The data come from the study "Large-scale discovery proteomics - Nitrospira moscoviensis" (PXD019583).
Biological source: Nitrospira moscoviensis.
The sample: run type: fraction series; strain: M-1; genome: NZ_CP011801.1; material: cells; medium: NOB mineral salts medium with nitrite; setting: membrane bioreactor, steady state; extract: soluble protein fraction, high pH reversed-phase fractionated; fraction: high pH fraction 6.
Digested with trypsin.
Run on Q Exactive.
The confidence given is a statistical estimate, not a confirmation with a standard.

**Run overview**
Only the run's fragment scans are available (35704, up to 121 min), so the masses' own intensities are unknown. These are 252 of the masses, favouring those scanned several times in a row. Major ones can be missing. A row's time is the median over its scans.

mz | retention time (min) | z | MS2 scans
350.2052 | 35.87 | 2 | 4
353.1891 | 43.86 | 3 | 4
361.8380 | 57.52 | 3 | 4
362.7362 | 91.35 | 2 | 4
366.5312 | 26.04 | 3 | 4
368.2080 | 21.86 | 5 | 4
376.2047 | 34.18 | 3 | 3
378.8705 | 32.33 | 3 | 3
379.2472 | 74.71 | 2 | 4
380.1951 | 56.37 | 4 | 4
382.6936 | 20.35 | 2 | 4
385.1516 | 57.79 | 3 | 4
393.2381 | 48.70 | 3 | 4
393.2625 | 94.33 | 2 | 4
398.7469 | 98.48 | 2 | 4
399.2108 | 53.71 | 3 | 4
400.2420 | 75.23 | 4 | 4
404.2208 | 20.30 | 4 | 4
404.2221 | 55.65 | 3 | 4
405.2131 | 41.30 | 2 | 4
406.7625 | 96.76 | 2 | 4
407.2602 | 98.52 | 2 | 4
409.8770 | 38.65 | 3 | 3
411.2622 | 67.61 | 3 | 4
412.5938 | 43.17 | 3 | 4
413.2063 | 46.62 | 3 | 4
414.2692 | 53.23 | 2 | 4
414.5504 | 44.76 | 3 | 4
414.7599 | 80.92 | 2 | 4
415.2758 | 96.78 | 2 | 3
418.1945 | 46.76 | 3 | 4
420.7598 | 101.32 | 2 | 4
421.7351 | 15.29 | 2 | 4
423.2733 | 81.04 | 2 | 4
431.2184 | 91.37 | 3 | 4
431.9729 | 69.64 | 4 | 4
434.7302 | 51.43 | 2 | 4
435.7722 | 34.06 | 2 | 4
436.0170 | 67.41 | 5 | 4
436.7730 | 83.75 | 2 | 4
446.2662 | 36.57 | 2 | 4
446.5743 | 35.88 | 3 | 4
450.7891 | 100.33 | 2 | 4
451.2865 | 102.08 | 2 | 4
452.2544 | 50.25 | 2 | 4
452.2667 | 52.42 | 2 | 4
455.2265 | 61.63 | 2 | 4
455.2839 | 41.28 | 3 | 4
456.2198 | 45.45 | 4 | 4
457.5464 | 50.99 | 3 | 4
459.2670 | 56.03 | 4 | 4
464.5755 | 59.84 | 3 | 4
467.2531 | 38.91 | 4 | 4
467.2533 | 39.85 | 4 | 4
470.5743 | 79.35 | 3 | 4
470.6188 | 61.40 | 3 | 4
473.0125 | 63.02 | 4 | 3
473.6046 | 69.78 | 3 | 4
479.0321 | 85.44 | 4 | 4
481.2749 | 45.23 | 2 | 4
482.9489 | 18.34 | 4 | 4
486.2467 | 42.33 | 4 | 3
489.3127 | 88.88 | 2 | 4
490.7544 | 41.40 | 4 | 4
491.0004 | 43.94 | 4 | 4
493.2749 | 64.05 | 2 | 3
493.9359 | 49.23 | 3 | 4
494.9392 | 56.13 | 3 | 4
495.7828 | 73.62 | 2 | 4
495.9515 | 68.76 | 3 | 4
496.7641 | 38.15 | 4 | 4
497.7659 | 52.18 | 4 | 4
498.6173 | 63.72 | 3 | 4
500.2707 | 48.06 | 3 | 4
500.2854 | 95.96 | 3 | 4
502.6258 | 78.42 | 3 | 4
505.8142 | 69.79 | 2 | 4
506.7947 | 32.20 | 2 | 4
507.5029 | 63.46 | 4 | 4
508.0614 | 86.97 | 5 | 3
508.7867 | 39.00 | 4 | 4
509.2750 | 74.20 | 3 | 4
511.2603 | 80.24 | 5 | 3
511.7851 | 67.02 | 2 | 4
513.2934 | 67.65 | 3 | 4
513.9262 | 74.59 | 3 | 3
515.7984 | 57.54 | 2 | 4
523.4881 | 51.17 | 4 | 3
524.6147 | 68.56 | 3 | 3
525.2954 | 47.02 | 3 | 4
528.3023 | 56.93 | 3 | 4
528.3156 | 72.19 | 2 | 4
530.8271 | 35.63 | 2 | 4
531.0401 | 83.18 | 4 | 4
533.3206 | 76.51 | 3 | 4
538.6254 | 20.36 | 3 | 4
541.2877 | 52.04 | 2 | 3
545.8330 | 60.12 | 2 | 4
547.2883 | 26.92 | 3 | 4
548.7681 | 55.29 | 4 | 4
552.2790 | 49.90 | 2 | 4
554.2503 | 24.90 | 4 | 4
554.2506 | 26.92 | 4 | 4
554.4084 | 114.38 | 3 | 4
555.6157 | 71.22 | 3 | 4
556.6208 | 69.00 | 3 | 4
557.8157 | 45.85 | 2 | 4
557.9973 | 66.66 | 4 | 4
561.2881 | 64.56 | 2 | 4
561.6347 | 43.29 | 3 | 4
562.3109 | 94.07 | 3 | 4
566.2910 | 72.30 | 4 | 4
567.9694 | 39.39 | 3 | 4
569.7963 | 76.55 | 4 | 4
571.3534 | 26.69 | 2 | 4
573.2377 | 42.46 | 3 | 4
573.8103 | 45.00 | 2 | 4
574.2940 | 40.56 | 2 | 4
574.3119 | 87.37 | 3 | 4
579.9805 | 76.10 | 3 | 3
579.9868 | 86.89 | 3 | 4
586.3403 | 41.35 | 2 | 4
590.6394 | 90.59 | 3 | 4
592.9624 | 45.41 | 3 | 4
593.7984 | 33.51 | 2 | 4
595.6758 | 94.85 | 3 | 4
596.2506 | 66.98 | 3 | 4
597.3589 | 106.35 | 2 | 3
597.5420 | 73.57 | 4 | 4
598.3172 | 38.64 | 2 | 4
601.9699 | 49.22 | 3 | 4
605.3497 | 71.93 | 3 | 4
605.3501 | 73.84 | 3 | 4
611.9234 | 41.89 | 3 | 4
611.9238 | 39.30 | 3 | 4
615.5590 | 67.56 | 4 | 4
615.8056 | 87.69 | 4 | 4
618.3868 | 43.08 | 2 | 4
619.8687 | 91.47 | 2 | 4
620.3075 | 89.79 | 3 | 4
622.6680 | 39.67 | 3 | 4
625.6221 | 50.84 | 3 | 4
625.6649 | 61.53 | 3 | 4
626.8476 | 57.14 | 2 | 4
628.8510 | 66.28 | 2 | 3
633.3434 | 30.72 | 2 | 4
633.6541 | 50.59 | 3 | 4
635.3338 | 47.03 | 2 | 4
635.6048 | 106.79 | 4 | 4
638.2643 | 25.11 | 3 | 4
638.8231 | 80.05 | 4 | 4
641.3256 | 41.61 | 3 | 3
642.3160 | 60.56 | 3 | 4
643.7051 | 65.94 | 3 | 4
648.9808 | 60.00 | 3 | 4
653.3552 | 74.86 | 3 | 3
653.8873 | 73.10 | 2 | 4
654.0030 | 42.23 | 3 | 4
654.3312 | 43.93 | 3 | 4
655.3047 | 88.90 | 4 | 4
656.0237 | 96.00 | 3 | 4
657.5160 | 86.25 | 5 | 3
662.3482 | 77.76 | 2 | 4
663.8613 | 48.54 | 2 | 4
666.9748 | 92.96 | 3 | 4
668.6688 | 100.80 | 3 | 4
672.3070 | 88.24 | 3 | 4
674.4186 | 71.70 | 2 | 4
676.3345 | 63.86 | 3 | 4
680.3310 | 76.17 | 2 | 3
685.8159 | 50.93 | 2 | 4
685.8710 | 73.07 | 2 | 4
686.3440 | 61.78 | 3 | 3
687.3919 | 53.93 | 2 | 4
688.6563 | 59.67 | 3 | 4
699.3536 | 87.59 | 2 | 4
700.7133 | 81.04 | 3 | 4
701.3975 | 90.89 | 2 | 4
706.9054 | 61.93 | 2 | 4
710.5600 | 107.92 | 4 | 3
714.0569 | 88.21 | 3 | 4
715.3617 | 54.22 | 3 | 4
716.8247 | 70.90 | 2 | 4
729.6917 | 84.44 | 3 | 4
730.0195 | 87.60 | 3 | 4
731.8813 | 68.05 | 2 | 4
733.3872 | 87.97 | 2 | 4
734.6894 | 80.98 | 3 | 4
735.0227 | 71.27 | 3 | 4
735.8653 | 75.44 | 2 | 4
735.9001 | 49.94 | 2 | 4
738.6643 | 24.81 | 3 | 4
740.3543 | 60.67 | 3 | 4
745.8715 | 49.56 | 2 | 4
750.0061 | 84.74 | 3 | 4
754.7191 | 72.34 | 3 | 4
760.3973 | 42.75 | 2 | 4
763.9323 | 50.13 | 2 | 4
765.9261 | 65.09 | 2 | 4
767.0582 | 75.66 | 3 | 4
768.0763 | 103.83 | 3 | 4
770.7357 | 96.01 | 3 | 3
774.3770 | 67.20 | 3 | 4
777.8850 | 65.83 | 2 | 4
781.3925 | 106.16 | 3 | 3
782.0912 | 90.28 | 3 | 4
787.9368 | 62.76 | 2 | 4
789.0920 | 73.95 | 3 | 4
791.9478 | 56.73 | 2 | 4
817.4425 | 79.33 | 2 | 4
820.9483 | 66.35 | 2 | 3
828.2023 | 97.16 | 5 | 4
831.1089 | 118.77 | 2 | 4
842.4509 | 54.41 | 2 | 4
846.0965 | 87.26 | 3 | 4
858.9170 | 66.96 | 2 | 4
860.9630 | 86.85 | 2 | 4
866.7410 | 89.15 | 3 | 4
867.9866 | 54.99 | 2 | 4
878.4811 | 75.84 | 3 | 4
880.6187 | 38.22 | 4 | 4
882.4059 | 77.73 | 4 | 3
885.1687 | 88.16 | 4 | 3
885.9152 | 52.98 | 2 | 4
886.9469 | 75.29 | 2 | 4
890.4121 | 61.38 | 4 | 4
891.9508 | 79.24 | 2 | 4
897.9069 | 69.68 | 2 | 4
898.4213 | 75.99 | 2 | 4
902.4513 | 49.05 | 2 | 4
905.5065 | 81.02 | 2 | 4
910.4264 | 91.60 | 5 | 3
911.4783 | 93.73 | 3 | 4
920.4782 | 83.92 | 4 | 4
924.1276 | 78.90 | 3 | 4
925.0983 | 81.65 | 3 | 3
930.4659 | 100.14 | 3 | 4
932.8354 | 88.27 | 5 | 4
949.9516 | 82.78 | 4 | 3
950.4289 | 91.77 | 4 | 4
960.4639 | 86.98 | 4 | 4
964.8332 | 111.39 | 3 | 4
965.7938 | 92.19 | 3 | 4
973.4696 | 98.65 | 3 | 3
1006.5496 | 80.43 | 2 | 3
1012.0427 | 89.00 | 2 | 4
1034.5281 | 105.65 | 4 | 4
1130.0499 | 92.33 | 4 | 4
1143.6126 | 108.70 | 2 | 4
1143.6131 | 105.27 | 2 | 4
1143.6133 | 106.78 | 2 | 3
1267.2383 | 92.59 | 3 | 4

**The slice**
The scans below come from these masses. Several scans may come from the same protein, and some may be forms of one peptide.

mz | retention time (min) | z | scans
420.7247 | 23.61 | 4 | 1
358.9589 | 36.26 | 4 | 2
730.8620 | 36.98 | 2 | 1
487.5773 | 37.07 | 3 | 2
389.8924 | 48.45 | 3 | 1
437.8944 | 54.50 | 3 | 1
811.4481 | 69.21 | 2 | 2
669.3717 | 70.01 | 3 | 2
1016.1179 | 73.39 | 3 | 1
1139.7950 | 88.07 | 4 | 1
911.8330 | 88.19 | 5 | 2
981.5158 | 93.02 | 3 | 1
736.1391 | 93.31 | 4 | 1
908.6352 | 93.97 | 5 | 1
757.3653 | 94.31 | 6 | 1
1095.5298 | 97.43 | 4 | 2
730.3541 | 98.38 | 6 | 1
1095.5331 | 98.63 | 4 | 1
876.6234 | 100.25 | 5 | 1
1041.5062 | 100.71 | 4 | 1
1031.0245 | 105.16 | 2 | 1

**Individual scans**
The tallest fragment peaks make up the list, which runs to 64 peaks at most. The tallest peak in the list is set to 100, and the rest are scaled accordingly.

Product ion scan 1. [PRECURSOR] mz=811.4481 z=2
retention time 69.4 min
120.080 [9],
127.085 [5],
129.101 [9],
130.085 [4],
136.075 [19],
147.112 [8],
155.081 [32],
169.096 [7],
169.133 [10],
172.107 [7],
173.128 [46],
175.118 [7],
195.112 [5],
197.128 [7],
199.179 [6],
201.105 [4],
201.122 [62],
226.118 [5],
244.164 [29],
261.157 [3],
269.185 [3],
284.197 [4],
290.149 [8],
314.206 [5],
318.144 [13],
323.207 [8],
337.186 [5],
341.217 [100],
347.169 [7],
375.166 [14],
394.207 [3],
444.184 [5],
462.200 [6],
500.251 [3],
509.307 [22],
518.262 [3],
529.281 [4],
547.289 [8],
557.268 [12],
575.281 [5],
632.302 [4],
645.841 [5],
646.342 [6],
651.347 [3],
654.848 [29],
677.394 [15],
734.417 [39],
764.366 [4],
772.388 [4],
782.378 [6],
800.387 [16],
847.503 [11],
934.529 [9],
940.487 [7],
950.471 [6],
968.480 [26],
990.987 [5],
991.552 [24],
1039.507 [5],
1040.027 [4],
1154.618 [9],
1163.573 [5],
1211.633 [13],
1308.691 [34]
Match: SLIPGYGSLGPAPAPPK, probability 99%
Protein: NADH-quinone oxidoreductase (nuoG, A0A0K2G7Z6)
Ion assignments:
341.217: y3
201.122: b2
173.128: a2
734.417: y8
1308.691: y14
155.081: int(PG)
654.848: y14++
244.164: y2
991.552: y11
509.307: y5
136.075: imm Y
677.394: y7
375.166: int(PGYG)
318.144: int(PGY)
1211.633: y13
847.503: y9
1154.618: y12
934.529: y10
129.101: y1-H2O
323.207: y3-H2O
147.112: y1
169.096: int(PA)
462.200: int(PGYGS)
646.342: y14-H2O++ M+1
575.281: int(PGYGSL)
127.085: int(PG-CO)
226.118: int(GPA)
337.186: int(PAPA)
645.841: y14-H2O++
195.112: int(PP)
314.206: b3
130.085: y1-NH3

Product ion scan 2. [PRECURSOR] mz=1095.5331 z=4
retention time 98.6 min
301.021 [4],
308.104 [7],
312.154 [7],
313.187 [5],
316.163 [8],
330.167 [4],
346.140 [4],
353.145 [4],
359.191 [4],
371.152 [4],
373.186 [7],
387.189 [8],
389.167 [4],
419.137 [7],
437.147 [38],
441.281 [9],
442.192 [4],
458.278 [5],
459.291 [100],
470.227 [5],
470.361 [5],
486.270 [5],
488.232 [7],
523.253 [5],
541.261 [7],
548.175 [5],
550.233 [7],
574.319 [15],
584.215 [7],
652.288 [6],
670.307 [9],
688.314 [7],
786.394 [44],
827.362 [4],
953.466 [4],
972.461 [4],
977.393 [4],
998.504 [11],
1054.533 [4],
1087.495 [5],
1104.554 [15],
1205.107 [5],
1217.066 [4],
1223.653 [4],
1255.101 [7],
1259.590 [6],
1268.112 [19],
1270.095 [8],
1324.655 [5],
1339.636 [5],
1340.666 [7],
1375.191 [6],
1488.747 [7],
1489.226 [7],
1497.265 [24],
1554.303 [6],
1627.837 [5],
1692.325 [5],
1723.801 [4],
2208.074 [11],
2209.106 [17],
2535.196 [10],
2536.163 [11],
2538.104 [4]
Match: GTEVTAEFC[Carbamidomethyl]EFLPFAGIVVNTRPFKVENHDADPDDPKSK with an M+2 precursor, probability 90%
Protein: Rhamnogalacturonan lyase domain-containing protein (NITMOv2_3655, A0A0K2GHF5)
Ion assignments:
459.291: y4
786.394: y7
437.147: int(EFC[Carbamidomethyl])
1497.265: y27++
574.319: y5
998.504: y27+++
441.281: y4-H2O
670.307: b7-H2O
316.163: int(PFA)
387.189: b4
373.186: int(PFAG)
541.261: b6-H2O
584.215: int(FC[Carbamidomethyl]EF)
488.232: b5
312.154: int(TEV-H2O)
308.104: int(FC[Carbamidomethyl])
688.314: b7
419.137: int(EFC[Carbamidomethyl]-H2O)
1488.747: y27-NH3++
550.233: int(C[Carbamidomethyl]EFL)
1375.191: y25++
313.187: int(VVN)
1087.495: y10
470.227: b5-H2O
486.270: int(PFAGI)
1205.107: y21++
972.461: y9
977.393: b9-H2O
330.167: int(TEV)
359.191: a4

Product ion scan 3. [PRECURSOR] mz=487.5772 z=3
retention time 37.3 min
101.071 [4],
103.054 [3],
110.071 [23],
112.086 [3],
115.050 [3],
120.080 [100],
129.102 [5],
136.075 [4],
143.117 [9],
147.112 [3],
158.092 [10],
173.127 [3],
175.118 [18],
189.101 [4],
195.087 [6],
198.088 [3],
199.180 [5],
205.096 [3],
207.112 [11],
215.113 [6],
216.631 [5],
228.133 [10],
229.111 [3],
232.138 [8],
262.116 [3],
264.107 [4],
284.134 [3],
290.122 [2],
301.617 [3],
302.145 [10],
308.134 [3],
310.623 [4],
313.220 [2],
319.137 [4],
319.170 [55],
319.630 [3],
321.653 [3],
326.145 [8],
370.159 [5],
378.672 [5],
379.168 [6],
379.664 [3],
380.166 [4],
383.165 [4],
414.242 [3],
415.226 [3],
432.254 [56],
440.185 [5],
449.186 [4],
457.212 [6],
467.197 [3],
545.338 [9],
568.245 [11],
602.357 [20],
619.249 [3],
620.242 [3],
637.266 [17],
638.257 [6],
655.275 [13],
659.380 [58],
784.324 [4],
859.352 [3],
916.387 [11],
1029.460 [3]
Match: STHGGQSFGGLISGR, probability 99%
Protein: NADH-quinone oxidoreductase (nuoG, A0A0K2G7Z6)
Ion assignments:
120.080: imm F
659.380: y7
432.254: y4
319.170: y3
110.071: imm H
602.357: y6
175.118: y1
637.266: b7-H2O
655.275: b7
916.387: b10
568.245: b6
158.092: y1-NH3
228.133: int(GGL)
302.145: y3-NH3
545.338: y5
326.145: b3
232.138: y2
195.087: int(HG)
215.113: y2-NH3
440.185: b5
216.631: y4++
380.166: int(HGGQ)
383.165: b4
319.137: b7-H2O++
101.071: imm Q
319.630: b7-NH3++
112.086: imm R-NH3
1029.460: b11
308.134: b3-H2O
414.242: y4-H2O
205.096: int(FG)
415.226: y4-NH3
115.050: int(GG)
262.116: int(FGG)

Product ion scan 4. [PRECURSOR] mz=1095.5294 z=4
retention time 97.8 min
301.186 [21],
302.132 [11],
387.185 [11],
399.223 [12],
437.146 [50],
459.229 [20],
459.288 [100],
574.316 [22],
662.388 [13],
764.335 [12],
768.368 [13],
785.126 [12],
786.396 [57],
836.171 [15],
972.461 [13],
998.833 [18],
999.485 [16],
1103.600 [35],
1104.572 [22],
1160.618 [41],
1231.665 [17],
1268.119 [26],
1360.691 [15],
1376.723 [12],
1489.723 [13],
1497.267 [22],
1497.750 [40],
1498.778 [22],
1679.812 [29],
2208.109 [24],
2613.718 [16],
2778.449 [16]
Match: GTEVTAEFC[Carbamidomethyl]EFLPFAGIVVNTRPFKVENHDADPDDPKSK with an M+2 precursor, probability 30%; else GTEVTAEFC[Carbamidomethyl]EFLPFAGIVVNTRPFKVEN[Deamidated]HDADPDDPKSK with an M+1 precursor, probability 15%; else GTEVTAEFC[Carbamidomethyl]EFLPFAGIVVN[Deamidated]TRPFKVENHDADPDDPKSK with an M+1 precursor, probability 10%; else anything else, probability 45%
Either deamidation, or the instrument picked a heavier isotope.
Protein: Rhamnogalacturonan lyase domain-containing protein (NITMOv2_3655, A0A0K2GHF5), if the peptide is right
Ion assignments, assuming the first:
459.288: y4
786.396: y7
437.146: int(EFC[Carbamidomethyl])
1497.267: y27++
574.316: y5
972.461: y9
302.132: int(TAE)
387.185: b4

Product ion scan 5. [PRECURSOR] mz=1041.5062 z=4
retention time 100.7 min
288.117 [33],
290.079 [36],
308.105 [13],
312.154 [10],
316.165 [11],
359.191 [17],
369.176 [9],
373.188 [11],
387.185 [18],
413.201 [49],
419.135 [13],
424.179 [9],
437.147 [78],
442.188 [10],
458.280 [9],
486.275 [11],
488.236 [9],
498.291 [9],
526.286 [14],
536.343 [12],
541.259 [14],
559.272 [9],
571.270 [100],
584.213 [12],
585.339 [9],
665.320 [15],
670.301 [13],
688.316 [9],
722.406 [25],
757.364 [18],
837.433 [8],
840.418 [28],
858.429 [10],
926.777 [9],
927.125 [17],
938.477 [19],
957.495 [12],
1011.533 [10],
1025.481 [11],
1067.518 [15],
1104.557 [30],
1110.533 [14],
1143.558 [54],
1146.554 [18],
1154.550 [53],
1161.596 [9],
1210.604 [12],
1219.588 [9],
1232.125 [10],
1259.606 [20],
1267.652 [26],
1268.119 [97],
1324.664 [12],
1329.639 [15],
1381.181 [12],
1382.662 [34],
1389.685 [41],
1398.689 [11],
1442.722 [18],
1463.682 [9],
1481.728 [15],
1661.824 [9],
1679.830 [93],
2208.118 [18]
Match: GTEVTAEFC[Carbamidomethyl]EFLPFAGIVVNTRPFKVENHDADPDDPK with an M+1 precursor, probability 90%
Protein: Rhamnogalacturonan lyase domain-containing protein (NITMOv2_3655, A0A0K2GHF5)
Ion assignments:
571.270: y5
437.147: int(EFC[Carbamidomethyl])
1389.685: y25++
288.117: b3
1267.652: y23++
1259.606: b23-H2O++
387.185: b4
359.191: y3
541.259: b6-H2O
670.301: b7-H2O
419.135: int(EFC[Carbamidomethyl]-H2O)
584.213: int(FC[Carbamidomethyl]EF)
1381.181: y25-NH3++
316.165: int(PFA)
373.188: int(PFAG)
1232.125: y22++
688.316: b7
369.176: b4-H2O
488.236: b5
559.272: b6
585.339: int(PFAGIV)

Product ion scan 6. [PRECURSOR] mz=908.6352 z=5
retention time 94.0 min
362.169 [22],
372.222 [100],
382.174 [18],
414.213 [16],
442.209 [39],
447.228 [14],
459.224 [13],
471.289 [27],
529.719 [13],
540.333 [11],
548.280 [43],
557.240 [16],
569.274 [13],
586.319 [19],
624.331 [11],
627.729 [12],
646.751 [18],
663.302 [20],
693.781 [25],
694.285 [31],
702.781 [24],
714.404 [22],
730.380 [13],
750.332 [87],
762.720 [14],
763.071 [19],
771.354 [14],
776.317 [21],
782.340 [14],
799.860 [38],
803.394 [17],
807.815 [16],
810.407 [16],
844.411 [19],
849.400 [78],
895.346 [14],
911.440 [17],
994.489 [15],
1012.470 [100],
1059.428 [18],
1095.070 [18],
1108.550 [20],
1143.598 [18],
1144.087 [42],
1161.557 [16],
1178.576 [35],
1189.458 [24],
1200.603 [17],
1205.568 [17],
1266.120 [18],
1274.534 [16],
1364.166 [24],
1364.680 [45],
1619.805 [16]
Match: LQC[Carbamidomethyl]DQHEFMQSFFLPVMNPHYAVVKEDGSFEIKDVPAGK with an M+1 precursor, probability 90%
Protein: Rhamnogalacturonan lyase domain-containing protein (NITMOv2_3655, A0A0K2GHF5)
Ion assignments:
372.222: y4
442.209: int(PVMN)
694.285: b11-NH3++
471.289: y5
693.781: b11-H2O++
702.781: b11++
1189.458: b9
1364.166: y25++
714.404: y7
776.317: b12++
586.319: y6
844.411: y23+++
382.174: int(SFF)
1095.070: y20++
1266.120: y23++
1143.598: y21++
1200.603: y22++
810.407: y15++
1619.805: y15
762.720: y21+++
782.340: b6
730.380: y20+++
529.719: b8++
624.331: y12++

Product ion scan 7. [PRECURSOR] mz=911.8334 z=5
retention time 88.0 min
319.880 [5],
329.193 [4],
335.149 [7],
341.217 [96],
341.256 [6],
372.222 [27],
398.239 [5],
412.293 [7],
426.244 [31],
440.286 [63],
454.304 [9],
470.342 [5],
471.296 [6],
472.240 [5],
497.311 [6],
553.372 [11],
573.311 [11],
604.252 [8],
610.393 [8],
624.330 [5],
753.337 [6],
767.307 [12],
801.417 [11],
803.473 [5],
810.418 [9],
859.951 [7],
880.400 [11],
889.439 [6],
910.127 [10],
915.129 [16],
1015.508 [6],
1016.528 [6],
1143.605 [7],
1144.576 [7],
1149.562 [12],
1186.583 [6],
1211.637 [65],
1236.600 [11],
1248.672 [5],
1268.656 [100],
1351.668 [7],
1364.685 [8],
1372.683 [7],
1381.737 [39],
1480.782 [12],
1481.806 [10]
Match: LQC[Carbamidomethyl]DQHEFM[Oxidation]QSFFLPVMNPHYAVVKEDGSFEIKDVPAGK with an M+1 precursor, probability 35%; else LQC[Carbamidomethyl]DQHEFMQSFFLPVM[Oxidation]NPHYAVVKEDGSFEIKDVPAGK with an M+1 precursor, probability 10%; else LQC[Carbamidomethyl]DQHEFM[Oxidation]QSFFLPVMN[Deamidated]PHYAVVKEDGSFEIKDVPAGK, probability 10%; else anything else, probability 45%
Protein: Rhamnogalacturonan lyase domain-containing protein (NITMOv2_3655, A0A0K2GHF5), if the peptide is right
Ion assignments, assuming the first:
372.222: y4
801.417: y15-H2O++
810.418: y15++
1143.605: y21++
859.951: y16++
471.296: y5
624.330: y12++

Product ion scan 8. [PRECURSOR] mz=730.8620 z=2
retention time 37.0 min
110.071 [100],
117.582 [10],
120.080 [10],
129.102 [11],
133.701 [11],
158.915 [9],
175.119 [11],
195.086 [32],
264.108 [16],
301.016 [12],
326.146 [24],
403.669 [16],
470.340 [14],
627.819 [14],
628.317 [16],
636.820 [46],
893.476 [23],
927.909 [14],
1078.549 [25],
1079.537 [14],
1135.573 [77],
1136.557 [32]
Match: STHGGQSFGGLISGR, probability 90%
Protein: NADH-quinone oxidoreductase (nuoG, A0A0K2G7Z6)
Ion assignments:
110.071: imm H
1135.573: y12
636.820: y13++
195.086: int(HG)
1078.549: y11
326.146: b3
893.476: y9
628.317: y13-NH3++
627.819: y13-H2O++
175.119: y1
120.080: imm F

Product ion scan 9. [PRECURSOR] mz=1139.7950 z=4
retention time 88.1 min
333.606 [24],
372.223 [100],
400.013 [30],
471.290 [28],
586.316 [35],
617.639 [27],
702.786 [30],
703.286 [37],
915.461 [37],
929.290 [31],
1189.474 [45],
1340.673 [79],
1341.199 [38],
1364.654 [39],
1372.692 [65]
Match: LQC[Carbamidomethyl]DQHEFMQSFFLPVM[Oxidation]NPHYAVVKEDGSFEIKDVPAGK with an M+2 precursor, probability 50%; else LQC[Carbamidomethyl]DQHEFMQSFFLPVM[Oxidation]N[Deamidated]PHYAVVKEDGSFEIKDVPAGK with an M+1 precursor, probability 5%; else anything else, probability 45%
Either deamidation, or the instrument picked a heavier isotope.
Protein: Rhamnogalacturonan lyase domain-containing protein (NITMOv2_3655, A0A0K2GHF5), if the peptide is right
Ion assignments, assuming the first:
372.223: y4
1189.474: b9
703.286: b11++ M+1
586.316: y6
702.786: b11++
471.290: y5

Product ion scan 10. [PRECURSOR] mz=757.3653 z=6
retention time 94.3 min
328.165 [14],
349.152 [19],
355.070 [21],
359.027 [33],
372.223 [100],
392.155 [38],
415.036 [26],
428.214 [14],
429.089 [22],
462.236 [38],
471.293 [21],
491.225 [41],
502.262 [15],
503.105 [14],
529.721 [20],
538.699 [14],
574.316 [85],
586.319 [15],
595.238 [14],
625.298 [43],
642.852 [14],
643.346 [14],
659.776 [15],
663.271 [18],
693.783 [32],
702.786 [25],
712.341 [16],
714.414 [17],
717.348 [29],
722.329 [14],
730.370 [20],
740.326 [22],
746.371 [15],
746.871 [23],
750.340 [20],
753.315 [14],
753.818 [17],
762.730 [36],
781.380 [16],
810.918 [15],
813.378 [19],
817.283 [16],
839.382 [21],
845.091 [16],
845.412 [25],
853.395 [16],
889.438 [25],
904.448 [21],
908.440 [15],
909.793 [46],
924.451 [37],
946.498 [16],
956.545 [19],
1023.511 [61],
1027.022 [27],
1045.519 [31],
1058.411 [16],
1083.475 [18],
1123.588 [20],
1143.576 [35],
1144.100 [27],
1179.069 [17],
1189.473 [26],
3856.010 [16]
Match: LQC[Carbamidomethyl]DQHEFMQSFFLPVMNPHYAVVKEDGSFEIKDVPAGK with an M+1 precursor, probability 85%; else anything else, probability 15%
Protein: Rhamnogalacturonan lyase domain-containing protein (NITMOv2_3655, A0A0K2GHF5)
Ion assignments:
372.223: y4
909.793: y25+++
762.730: y21+++
1143.576: y21++
693.783: b11-H2O++
1045.519: y28+++
1189.473: b9
702.786: b11++
746.871: y14++ M+1
471.293: y5
529.721: b8++
730.370: y20+++
956.545: y9
714.414: y7
908.440: parent^5
586.319: y6
746.371: y14++
328.165: int(PVM)
595.238: b9++

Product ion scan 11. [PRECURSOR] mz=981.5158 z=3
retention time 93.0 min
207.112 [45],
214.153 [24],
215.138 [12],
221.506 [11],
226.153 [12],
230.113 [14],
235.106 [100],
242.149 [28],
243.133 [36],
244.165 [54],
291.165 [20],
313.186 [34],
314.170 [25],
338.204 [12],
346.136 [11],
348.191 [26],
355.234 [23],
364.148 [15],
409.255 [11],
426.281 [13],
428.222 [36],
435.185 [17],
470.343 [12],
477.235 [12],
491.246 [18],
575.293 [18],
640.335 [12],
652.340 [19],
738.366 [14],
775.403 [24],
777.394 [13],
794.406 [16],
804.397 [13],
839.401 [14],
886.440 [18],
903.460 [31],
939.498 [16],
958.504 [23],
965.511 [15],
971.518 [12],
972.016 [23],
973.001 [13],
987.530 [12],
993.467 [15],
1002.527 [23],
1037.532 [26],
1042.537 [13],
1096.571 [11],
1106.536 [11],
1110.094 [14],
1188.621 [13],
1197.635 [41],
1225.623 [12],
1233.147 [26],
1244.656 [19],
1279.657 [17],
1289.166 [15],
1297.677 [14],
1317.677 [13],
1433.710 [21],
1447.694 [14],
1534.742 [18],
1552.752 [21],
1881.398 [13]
Match: YAIEAPVSRPDGTVQLELVQSLFHSGK with an M+1 precursor, probability 90%
Protein: NADH-quinone oxidoreductase (nuoG, A0A0K2G7Z6)
Ion assignments:
235.106: b2
207.112: a2
1197.635: y22++
428.222: y4
903.460: y8
1233.147: y23++
348.191: b3
314.170: int(AIE)
775.403: y7
1002.527: y9
291.165: y3
652.340: int(PVSRPD)
1244.656: y11
575.293: y5
886.440: y8-NH3
1289.166: y24-NH3++
1297.677: y24++
1188.621: y22-H2O++
1317.677: b24-NH3++
987.530: b9
477.235: b4

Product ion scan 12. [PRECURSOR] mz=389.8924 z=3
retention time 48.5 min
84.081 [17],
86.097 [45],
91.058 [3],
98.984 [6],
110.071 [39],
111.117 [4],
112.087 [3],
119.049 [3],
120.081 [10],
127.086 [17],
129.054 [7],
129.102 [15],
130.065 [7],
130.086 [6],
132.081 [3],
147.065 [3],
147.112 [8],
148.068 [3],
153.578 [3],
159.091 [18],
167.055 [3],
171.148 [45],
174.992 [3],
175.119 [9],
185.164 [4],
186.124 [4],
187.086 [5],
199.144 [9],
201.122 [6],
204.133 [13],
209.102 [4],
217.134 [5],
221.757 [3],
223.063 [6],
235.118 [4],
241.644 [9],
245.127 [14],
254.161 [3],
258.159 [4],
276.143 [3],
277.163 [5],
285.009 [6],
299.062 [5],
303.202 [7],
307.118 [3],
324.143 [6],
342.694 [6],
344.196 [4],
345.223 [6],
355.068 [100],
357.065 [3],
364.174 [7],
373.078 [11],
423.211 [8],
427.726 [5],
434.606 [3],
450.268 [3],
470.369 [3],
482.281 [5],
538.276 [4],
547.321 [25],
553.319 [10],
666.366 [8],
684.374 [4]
Match: VVVWHPFVGK, probability 99%
Protein: Rhamnogalacturonan lyase domain-containing protein (NITMOv2_3655, A0A0K2GHF5)
Ion assignments:
171.148: a2
110.071: imm H
547.321: y5
159.091: imm W
84.081: imm K-NH3
129.102: y1-H2O
204.133: y2
120.081: imm F
199.144: b2
423.211: int(VWH)
147.112: y1
303.202: y3
342.694: y6++
130.086: y1-NH3
344.196: int(PFV)
684.374: y6
186.124: y2-H2O
450.268: y4

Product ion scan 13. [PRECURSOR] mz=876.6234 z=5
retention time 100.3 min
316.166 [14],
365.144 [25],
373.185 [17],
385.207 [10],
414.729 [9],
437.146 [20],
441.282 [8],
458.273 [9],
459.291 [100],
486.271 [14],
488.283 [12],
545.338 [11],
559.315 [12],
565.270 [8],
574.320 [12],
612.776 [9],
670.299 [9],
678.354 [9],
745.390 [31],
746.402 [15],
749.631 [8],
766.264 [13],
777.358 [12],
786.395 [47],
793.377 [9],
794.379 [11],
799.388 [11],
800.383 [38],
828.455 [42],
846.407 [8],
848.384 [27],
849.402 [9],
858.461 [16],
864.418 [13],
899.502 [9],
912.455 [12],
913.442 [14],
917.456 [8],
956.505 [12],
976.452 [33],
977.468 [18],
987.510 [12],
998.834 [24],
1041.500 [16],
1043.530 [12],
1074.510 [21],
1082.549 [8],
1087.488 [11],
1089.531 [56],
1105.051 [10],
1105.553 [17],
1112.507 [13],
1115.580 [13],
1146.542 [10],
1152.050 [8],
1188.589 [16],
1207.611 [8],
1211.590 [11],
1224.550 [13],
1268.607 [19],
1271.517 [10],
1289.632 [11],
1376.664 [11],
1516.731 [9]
Match: GTEVTAEFC[Carbamidomethyl]EFLPFAGIVVNTRPFKVENHDADPDDPKSK with an M+2 precursor, probability 35%; else GTEVTAEFC[Carbamidomethyl]EFLPFAGIVVN[Deamidated]TRPFKVENHDADPDDPKSK with an M+1 precursor, probability 15%; else GTEVTAEFC[Carbamidomethyl]EFLPFAGIVVNTRPFKVEN[Deamidated]HDADPDDPKSK with an M+1 precursor, probability 10%; else anything else, probability 40%
Either deamidation, or the instrument picked a heavier isotope.
Protein: Rhamnogalacturonan lyase domain-containing protein (NITMOv2_3655, A0A0K2GHF5), if the peptide is right
Ion assignments, assuming the first:
459.291: y4
1089.531: y19-H2O++
786.395: y7
437.146: int(EFC[Carbamidomethyl])
1268.607: b23++
373.185: int(PFAG)
316.166: int(PFA)
486.271: int(PFAGI)
1224.550: y11
574.320: y5
1087.488: y10
1211.590: b22-NH3++
1146.542: y20-H2O++
1271.517: b11
612.776: y11++
670.299: b7-H2O
441.282: y4-H2O

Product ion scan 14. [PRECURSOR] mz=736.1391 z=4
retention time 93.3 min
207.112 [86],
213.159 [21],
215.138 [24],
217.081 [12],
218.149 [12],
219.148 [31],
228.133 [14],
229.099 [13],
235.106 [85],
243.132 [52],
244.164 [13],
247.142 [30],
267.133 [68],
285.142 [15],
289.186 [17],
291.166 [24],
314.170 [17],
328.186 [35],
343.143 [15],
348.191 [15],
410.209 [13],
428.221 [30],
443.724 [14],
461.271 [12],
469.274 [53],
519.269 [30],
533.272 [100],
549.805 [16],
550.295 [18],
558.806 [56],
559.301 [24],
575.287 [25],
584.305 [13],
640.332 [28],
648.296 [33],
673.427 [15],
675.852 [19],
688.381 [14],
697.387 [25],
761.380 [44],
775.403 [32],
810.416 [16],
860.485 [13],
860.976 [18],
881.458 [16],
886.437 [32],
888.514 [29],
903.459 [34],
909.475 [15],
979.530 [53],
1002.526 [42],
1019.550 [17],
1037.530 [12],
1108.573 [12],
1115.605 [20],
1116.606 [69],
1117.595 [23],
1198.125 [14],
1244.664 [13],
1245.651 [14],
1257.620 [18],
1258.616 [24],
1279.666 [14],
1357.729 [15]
Match: YAIEAPVSRPDGTVQLELVQSLFHSGK, probability 90%
Protein: NADH-quinone oxidoreductase (nuoG, A0A0K2G7Z6)
Ion assignments:
207.112: a2
235.106: b2
1002.526: y9
903.459: y8
886.437: y8-NH3
775.403: y7
428.221: y4
575.287: y5
291.166: y3
1115.605: y10
314.170: int(AIE)
549.805: y10-NH3++
1357.729: y12
348.191: b3
443.724: y8-NH3++
688.381: y6
410.209: y4-H2O
1244.664: y11
Likely also present: VFIDGTFYGDTDILDPM[Oxidation]AAK, charge 3, m/z 735.68; its peaks: y2 218.149, b2 247.142, y3 289.186, y5 533.272, y6 648.296, y7 761.380

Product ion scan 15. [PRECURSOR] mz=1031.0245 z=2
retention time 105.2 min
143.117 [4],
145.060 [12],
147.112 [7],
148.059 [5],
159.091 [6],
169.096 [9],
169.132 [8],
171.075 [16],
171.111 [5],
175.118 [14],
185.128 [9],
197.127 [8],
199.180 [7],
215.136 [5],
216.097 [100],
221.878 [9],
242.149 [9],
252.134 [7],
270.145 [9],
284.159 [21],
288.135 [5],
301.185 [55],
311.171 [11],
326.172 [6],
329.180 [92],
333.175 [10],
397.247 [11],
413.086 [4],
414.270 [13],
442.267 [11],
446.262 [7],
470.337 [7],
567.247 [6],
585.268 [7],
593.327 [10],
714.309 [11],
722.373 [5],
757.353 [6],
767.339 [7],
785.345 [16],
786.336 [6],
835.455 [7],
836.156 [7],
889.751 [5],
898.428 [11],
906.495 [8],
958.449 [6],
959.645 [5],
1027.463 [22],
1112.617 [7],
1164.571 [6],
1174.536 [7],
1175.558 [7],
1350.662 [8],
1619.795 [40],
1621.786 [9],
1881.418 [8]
Match: SGALIPATWEEALEFIADK, probability 99%
Protein: NADH-quinone oxidoreductase (nuoG, A0A0K2G7Z6)
Ion assignments:
216.097: b3
329.180: b4
301.185: a4
1619.795: y14
414.270: a5
145.060: b2
714.309: int(PATWEE)
311.171: b4-H2O
442.267: b5
593.327: y5
333.175: y3
242.149: int(GAL)
169.096: int(PA)
270.145: int(PAT)
185.128: int(AL)
906.495: y8
1350.662: y11
585.268: int(PATWE)
147.112: y1
252.134: int(PAT-H2O)
835.455: y7
446.262: y4
1164.571: y10
159.091: imm W
722.373: y6
288.135: int(TW)

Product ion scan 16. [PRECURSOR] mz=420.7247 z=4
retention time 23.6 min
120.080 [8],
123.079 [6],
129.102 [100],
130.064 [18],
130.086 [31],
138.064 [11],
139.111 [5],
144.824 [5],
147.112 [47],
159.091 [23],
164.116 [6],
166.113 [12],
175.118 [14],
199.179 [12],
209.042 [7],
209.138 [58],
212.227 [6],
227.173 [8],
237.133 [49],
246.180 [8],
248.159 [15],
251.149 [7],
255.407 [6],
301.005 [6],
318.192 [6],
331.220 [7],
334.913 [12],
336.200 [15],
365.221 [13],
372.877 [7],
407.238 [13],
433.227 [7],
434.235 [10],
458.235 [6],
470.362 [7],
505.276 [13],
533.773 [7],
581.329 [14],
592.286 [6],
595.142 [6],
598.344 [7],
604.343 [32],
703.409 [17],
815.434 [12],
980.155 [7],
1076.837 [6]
Match: SKEGVLHNPHSFTVK, probability 90%
Protein: Rhamnogalacturonan lyase domain-containing protein (NITMOv2_3655, A0A0K2GHF5)
Ion assignments:
129.102: y1-H2O
147.112: y1
130.086: y1-NH3
581.329: y5
815.434: y7
246.180: y2
120.080: imm F
433.227: b8++
533.773: y9++

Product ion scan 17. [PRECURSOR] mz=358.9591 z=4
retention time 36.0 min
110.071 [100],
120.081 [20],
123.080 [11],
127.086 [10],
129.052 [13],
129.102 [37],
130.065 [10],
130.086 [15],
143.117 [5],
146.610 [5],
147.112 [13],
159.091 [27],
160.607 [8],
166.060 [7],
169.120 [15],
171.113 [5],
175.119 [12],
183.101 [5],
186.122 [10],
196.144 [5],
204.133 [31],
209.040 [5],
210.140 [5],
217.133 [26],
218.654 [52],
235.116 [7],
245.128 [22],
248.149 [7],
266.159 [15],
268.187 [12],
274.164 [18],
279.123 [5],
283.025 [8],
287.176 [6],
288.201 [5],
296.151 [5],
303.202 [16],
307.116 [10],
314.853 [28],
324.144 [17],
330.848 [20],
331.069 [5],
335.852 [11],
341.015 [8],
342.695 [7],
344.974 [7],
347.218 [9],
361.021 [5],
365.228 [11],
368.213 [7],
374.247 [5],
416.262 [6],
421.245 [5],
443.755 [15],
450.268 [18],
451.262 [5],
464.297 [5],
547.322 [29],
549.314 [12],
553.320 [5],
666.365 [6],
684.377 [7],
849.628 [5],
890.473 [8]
Relative to scan 12, the neutral mass is about 265.15 Da heavier. The peaks in common include scan 12's y1, y2, y3, y4, y5, y6 and y6++. Shifted by that mass: scan 12's b2 to 464.297 (b4 here).
Match: HKVVVWHPFVGK, probability 99%
Protein: Rhamnogalacturonan lyase domain-containing protein (NITMOv2_3655, A0A0K2GHF5)
Ion assignments:
110.071: imm H
129.102: y1-H2O
204.133: y2
547.322: y5
159.091: imm W
217.133: int(PF-CO)
245.128: int(PF)
120.081: imm F
274.164: y5++
450.268: y4
324.144: int(WH)
303.202: y3
266.159: b2
443.755: b7++
130.086: y1-NH3
147.112: y1
365.228: b3
186.122: y2-H2O
347.218: b3-H2O
342.695: y6++
684.377: y6
248.149: b2-H2O
235.116: int(HP)
296.151: int(WH-CO)
464.297: b4

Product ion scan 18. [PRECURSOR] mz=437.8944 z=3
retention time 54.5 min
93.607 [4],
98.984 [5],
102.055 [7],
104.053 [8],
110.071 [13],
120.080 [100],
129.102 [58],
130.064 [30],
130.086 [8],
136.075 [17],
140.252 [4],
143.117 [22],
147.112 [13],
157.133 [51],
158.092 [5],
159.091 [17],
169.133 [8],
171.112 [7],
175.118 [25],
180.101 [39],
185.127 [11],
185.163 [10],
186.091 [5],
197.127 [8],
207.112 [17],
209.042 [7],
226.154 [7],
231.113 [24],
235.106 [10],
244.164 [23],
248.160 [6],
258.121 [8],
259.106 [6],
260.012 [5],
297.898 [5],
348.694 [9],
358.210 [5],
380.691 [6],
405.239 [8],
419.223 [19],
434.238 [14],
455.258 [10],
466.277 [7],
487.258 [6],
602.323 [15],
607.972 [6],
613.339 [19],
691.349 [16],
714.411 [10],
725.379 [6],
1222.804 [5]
Match: EFSFAKFPNPK, probability 99%
Protein: Rhamnogalacturonan lyase domain-containing protein (NITMOv2_3655, A0A0K2GHF5)
Ion assignments:
120.080: imm F
129.102: y1-H2O
244.164: y2
602.323: y5
434.238: int(SFAK)
147.112: y1
455.258: y4
130.086: y1-NH3
226.154: y2-H2O
102.055: a1
259.106: b2-H2O
358.210: y3

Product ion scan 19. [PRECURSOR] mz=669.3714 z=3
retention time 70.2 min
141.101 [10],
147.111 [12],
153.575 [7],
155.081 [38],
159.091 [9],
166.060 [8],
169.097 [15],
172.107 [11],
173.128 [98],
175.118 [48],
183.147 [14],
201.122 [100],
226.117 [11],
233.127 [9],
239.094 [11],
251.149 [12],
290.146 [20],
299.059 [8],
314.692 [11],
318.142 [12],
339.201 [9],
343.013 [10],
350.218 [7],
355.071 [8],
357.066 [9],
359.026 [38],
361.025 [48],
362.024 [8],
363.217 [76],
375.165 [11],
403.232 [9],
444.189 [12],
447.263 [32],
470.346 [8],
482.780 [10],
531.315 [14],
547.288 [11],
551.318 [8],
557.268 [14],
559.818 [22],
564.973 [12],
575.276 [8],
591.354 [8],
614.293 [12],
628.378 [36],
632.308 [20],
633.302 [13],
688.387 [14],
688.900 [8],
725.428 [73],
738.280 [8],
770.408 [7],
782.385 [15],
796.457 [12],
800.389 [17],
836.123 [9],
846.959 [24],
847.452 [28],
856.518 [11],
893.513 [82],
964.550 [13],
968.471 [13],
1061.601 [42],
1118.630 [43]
Relative to scan 1, this peptide measures about 384.21 Da heavier. Recurring here: that scan's b2. Shifted by that mass: scan 1's y1 to 531.315 (y4 here), y2 to 628.378 (y5 here), y3 to 725.428 (y6 here), y5 to 893.513 (y8 here), y7 to 1061.601 (y10 here).
Match: SLIPGYGSLGPAPAPPKIDR, probability 99%
Protein: NADH-quinone oxidoreductase (nuoG, A0A0K2G7Z6)
Ion assignments:
201.122: b2
173.128: a2
893.513: y8
363.217: y6++
725.428: y6
175.118: y1
1118.630: y11
1061.601: y10
155.081: int(PG)
628.378: y5
447.263: y8++
846.959: y17++
559.818: y11++
290.146: y2
169.097: int(PA)
531.315: y4
688.387: y14++
964.550: y9
564.973: y17+++
318.142: int(PGY)
796.457: y7
226.117: int(GPA)
314.692: y5++
375.165: int(PGYG)
482.780: y9++
141.101: int(PA-CO)
339.201: int(LGPA)
403.232: y3
575.276: int(PGYGSL)
551.318: int(PPKID)

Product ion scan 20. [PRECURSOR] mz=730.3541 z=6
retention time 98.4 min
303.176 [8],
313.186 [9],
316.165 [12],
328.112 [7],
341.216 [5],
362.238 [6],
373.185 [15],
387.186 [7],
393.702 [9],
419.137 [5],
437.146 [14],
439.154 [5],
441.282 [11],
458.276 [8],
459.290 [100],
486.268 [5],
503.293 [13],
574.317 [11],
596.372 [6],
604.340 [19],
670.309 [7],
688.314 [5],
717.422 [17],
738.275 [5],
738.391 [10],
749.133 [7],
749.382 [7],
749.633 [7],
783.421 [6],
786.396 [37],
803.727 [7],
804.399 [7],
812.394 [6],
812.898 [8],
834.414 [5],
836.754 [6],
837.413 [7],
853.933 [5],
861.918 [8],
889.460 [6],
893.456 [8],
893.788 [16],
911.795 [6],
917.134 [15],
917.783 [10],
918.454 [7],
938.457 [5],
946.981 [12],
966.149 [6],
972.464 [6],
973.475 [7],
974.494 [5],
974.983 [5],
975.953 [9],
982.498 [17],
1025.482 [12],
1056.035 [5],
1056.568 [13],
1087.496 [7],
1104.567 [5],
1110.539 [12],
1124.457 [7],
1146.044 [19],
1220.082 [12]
Match: GTEVTAEFC[Carbamidomethyl]EFLPFAGIVVNTRPFKVENHDADPDDPKSK, probability 90%
Protein: Rhamnogalacturonan lyase domain-containing protein (NITMOv2_3655, A0A0K2GHF5)
Ion assignments:
459.290: y4
786.396: y7
893.788: y24+++ M+1
917.134: y25+++
373.185: int(PFAG)
437.146: int(EFC[Carbamidomethyl])
316.165: int(PFA)
1220.082: b22++
574.317: y5
441.282: y4-H2O
393.702: y7++
313.186: int(VVN)
893.456: y24+++
328.112: int(DPD)
670.309: b7-H2O
387.186: b4
1124.457: b10
803.727: y21+++
1087.496: y10
973.475: y9 M+1
972.464: y9
362.238: y3
966.149: y26+++
836.754: y22+++
688.314: b7
486.268: int(PFAGI)
439.154: int(HDAD)
419.137: int(EFC[Carbamidomethyl]-H2O)
341.216: int(AGIV)

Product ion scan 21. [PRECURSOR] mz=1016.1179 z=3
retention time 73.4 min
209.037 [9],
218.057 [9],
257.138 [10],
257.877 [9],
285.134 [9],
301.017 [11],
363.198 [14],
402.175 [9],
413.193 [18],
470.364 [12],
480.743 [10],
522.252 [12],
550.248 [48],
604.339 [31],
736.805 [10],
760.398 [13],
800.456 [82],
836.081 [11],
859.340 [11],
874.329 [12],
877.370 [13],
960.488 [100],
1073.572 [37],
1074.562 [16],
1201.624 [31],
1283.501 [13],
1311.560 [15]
Match: HFGAHPLDC[Carbamidomethyl]EFC[Carbamidomethyl]GGC[Carbamidomethyl]VQIC[Carbamidomethyl]PVGAITSR with an M+1 precursor, probability 90%
Protein: NADH-quinone oxidoreductase (nuoG, A0A0K2G7Z6)
Ion assignments:
960.488: y9
800.456: y8
550.248: b5
1073.572: y10
1201.624: y11
604.339: y6
413.193: b4
1311.560: b11
363.198: y3
760.398: b7
522.252: a5
480.743: y9++
257.138: a2
285.134: b2
218.057: int(C[Carbamidomethyl]G)

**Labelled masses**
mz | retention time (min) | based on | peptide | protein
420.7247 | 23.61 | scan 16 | SKEGVLHNPHSFTVK | Rhamnogalacturonan lyase domain-containing protein (A0A0K2GHF5)
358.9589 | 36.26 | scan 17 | HKVVVWHPFVGK | Rhamnogalacturonan lyase domain-containing protein (A0A0K2GHF5)
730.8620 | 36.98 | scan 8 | STHGGQSFGGLISGR | nuoG
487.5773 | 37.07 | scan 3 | STHGGQSFGGLISGR | nuoG
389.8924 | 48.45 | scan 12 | VVVWHPFVGK | Rhamnogalacturonan lyase domain-containing protein (A0A0K2GHF5)
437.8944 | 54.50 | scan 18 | EFSFAKFPNPK | Rhamnogalacturonan lyase domain-containing protein (A0A0K2GHF5)
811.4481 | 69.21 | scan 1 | SLIPGYGSLGPAPAPPK | nuoG
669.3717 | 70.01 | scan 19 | SLIPGYGSLGPAPAPPKIDR | nuoG
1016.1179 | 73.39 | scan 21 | HFGAHPLDC[Carbamidomethyl]EFC[Carbamidomethyl]GGC[Carbamidomethyl]VQIC[Carbamidomethyl]PVGAITSR with an M+1 precursor | nuoG
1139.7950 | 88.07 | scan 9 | LQC[Carbamidomethyl]DQHEFMQSFFLPVM[Oxidation]NPHYAVVKEDGSFEIKDVPAGK with an M+2 precursor (uncertain) | Rhamnogalacturonan lyase domain-containing protein (A0A0K2GHF5), if the peptide is right
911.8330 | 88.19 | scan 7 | LQC[Carbamidomethyl]DQHEFM[Oxidation]QSFFLPVMNPHYAVVKEDGSFEIKDVPAGK with an M+1 precursor (only a guess) | Rhamnogalacturonan lyase domain-containing protein (A0A0K2GHF5), if the peptide is right
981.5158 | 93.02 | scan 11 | YAIEAPVSRPDGTVQLELVQSLFHSGK with an M+1 precursor | nuoG
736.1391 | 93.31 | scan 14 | YAIEAPVSRPDGTVQLELVQSLFHSGK | nuoG
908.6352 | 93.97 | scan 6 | LQC[Carbamidomethyl]DQHEFMQSFFLPVMNPHYAVVKEDGSFEIKDVPAGK with an M+1 precursor | Rhamnogalacturonan lyase domain-containing protein (A0A0K2GHF5)
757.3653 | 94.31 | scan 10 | LQC[Carbamidomethyl]DQHEFMQSFFLPVMNPHYAVVKEDGSFEIKDVPAGK with an M+1 precursor | Rhamnogalacturonan lyase domain-containing protein (A0A0K2GHF5)
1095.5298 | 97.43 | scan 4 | GTEVTAEFC[Carbamidomethyl]EFLPFAGIVVNTRPFKVENHDADPDDPKSK with an M+2 precursor (only a guess) | Rhamnogalacturonan lyase domain-containing protein (A0A0K2GHF5), if the peptide is right
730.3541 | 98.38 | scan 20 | GTEVTAEFC[Carbamidomethyl]EFLPFAGIVVNTRPFKVENHDADPDDPKSK | Rhamnogalacturonan lyase domain-containing protein (A0A0K2GHF5)
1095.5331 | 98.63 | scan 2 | GTEVTAEFC[Carbamidomethyl]EFLPFAGIVVNTRPFKVENHDADPDDPKSK with an M+2 precursor | Rhamnogalacturonan lyase domain-containing protein (A0A0K2GHF5)
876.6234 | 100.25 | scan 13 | GTEVTAEFC[Carbamidomethyl]EFLPFAGIVVNTRPFKVENHDADPDDPKSK with an M+2 precursor (only a guess) | Rhamnogalacturonan lyase domain-containing protein (A0A0K2GHF5), if the peptide is right
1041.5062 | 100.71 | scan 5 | GTEVTAEFC[Carbamidomethyl]EFLPFAGIVVNTRPFKVENHDADPDDPK with an M+1 precursor | Rhamnogalacturonan lyase domain-containing protein (A0A0K2GHF5)
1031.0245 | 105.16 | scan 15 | SGALIPATWEEALEFIADK | nuoG

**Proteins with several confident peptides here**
- Scans 1, 3, 8, 11, 14, 15, 19 and 21: 6 peptides of NADH-quinone oxidoreductase (nuoG, A0A0K2G7Z6). These scans cover residues 183-209, 286-304, 310-324, 726-745 and 764-790 of its 887 residues.
- Scans 2, 5, 6, 10, 12, 16, 17, 18 and 20: 7 peptides of Rhamnogalacturonan lyase domain-containing protein (NITMOv2_3655, A0A0K2GHF5). These scans cover residues 44-54, 104-155 and 192-242 of its 265 residues. Scans 4, 7, 9 and 13 may belong here too.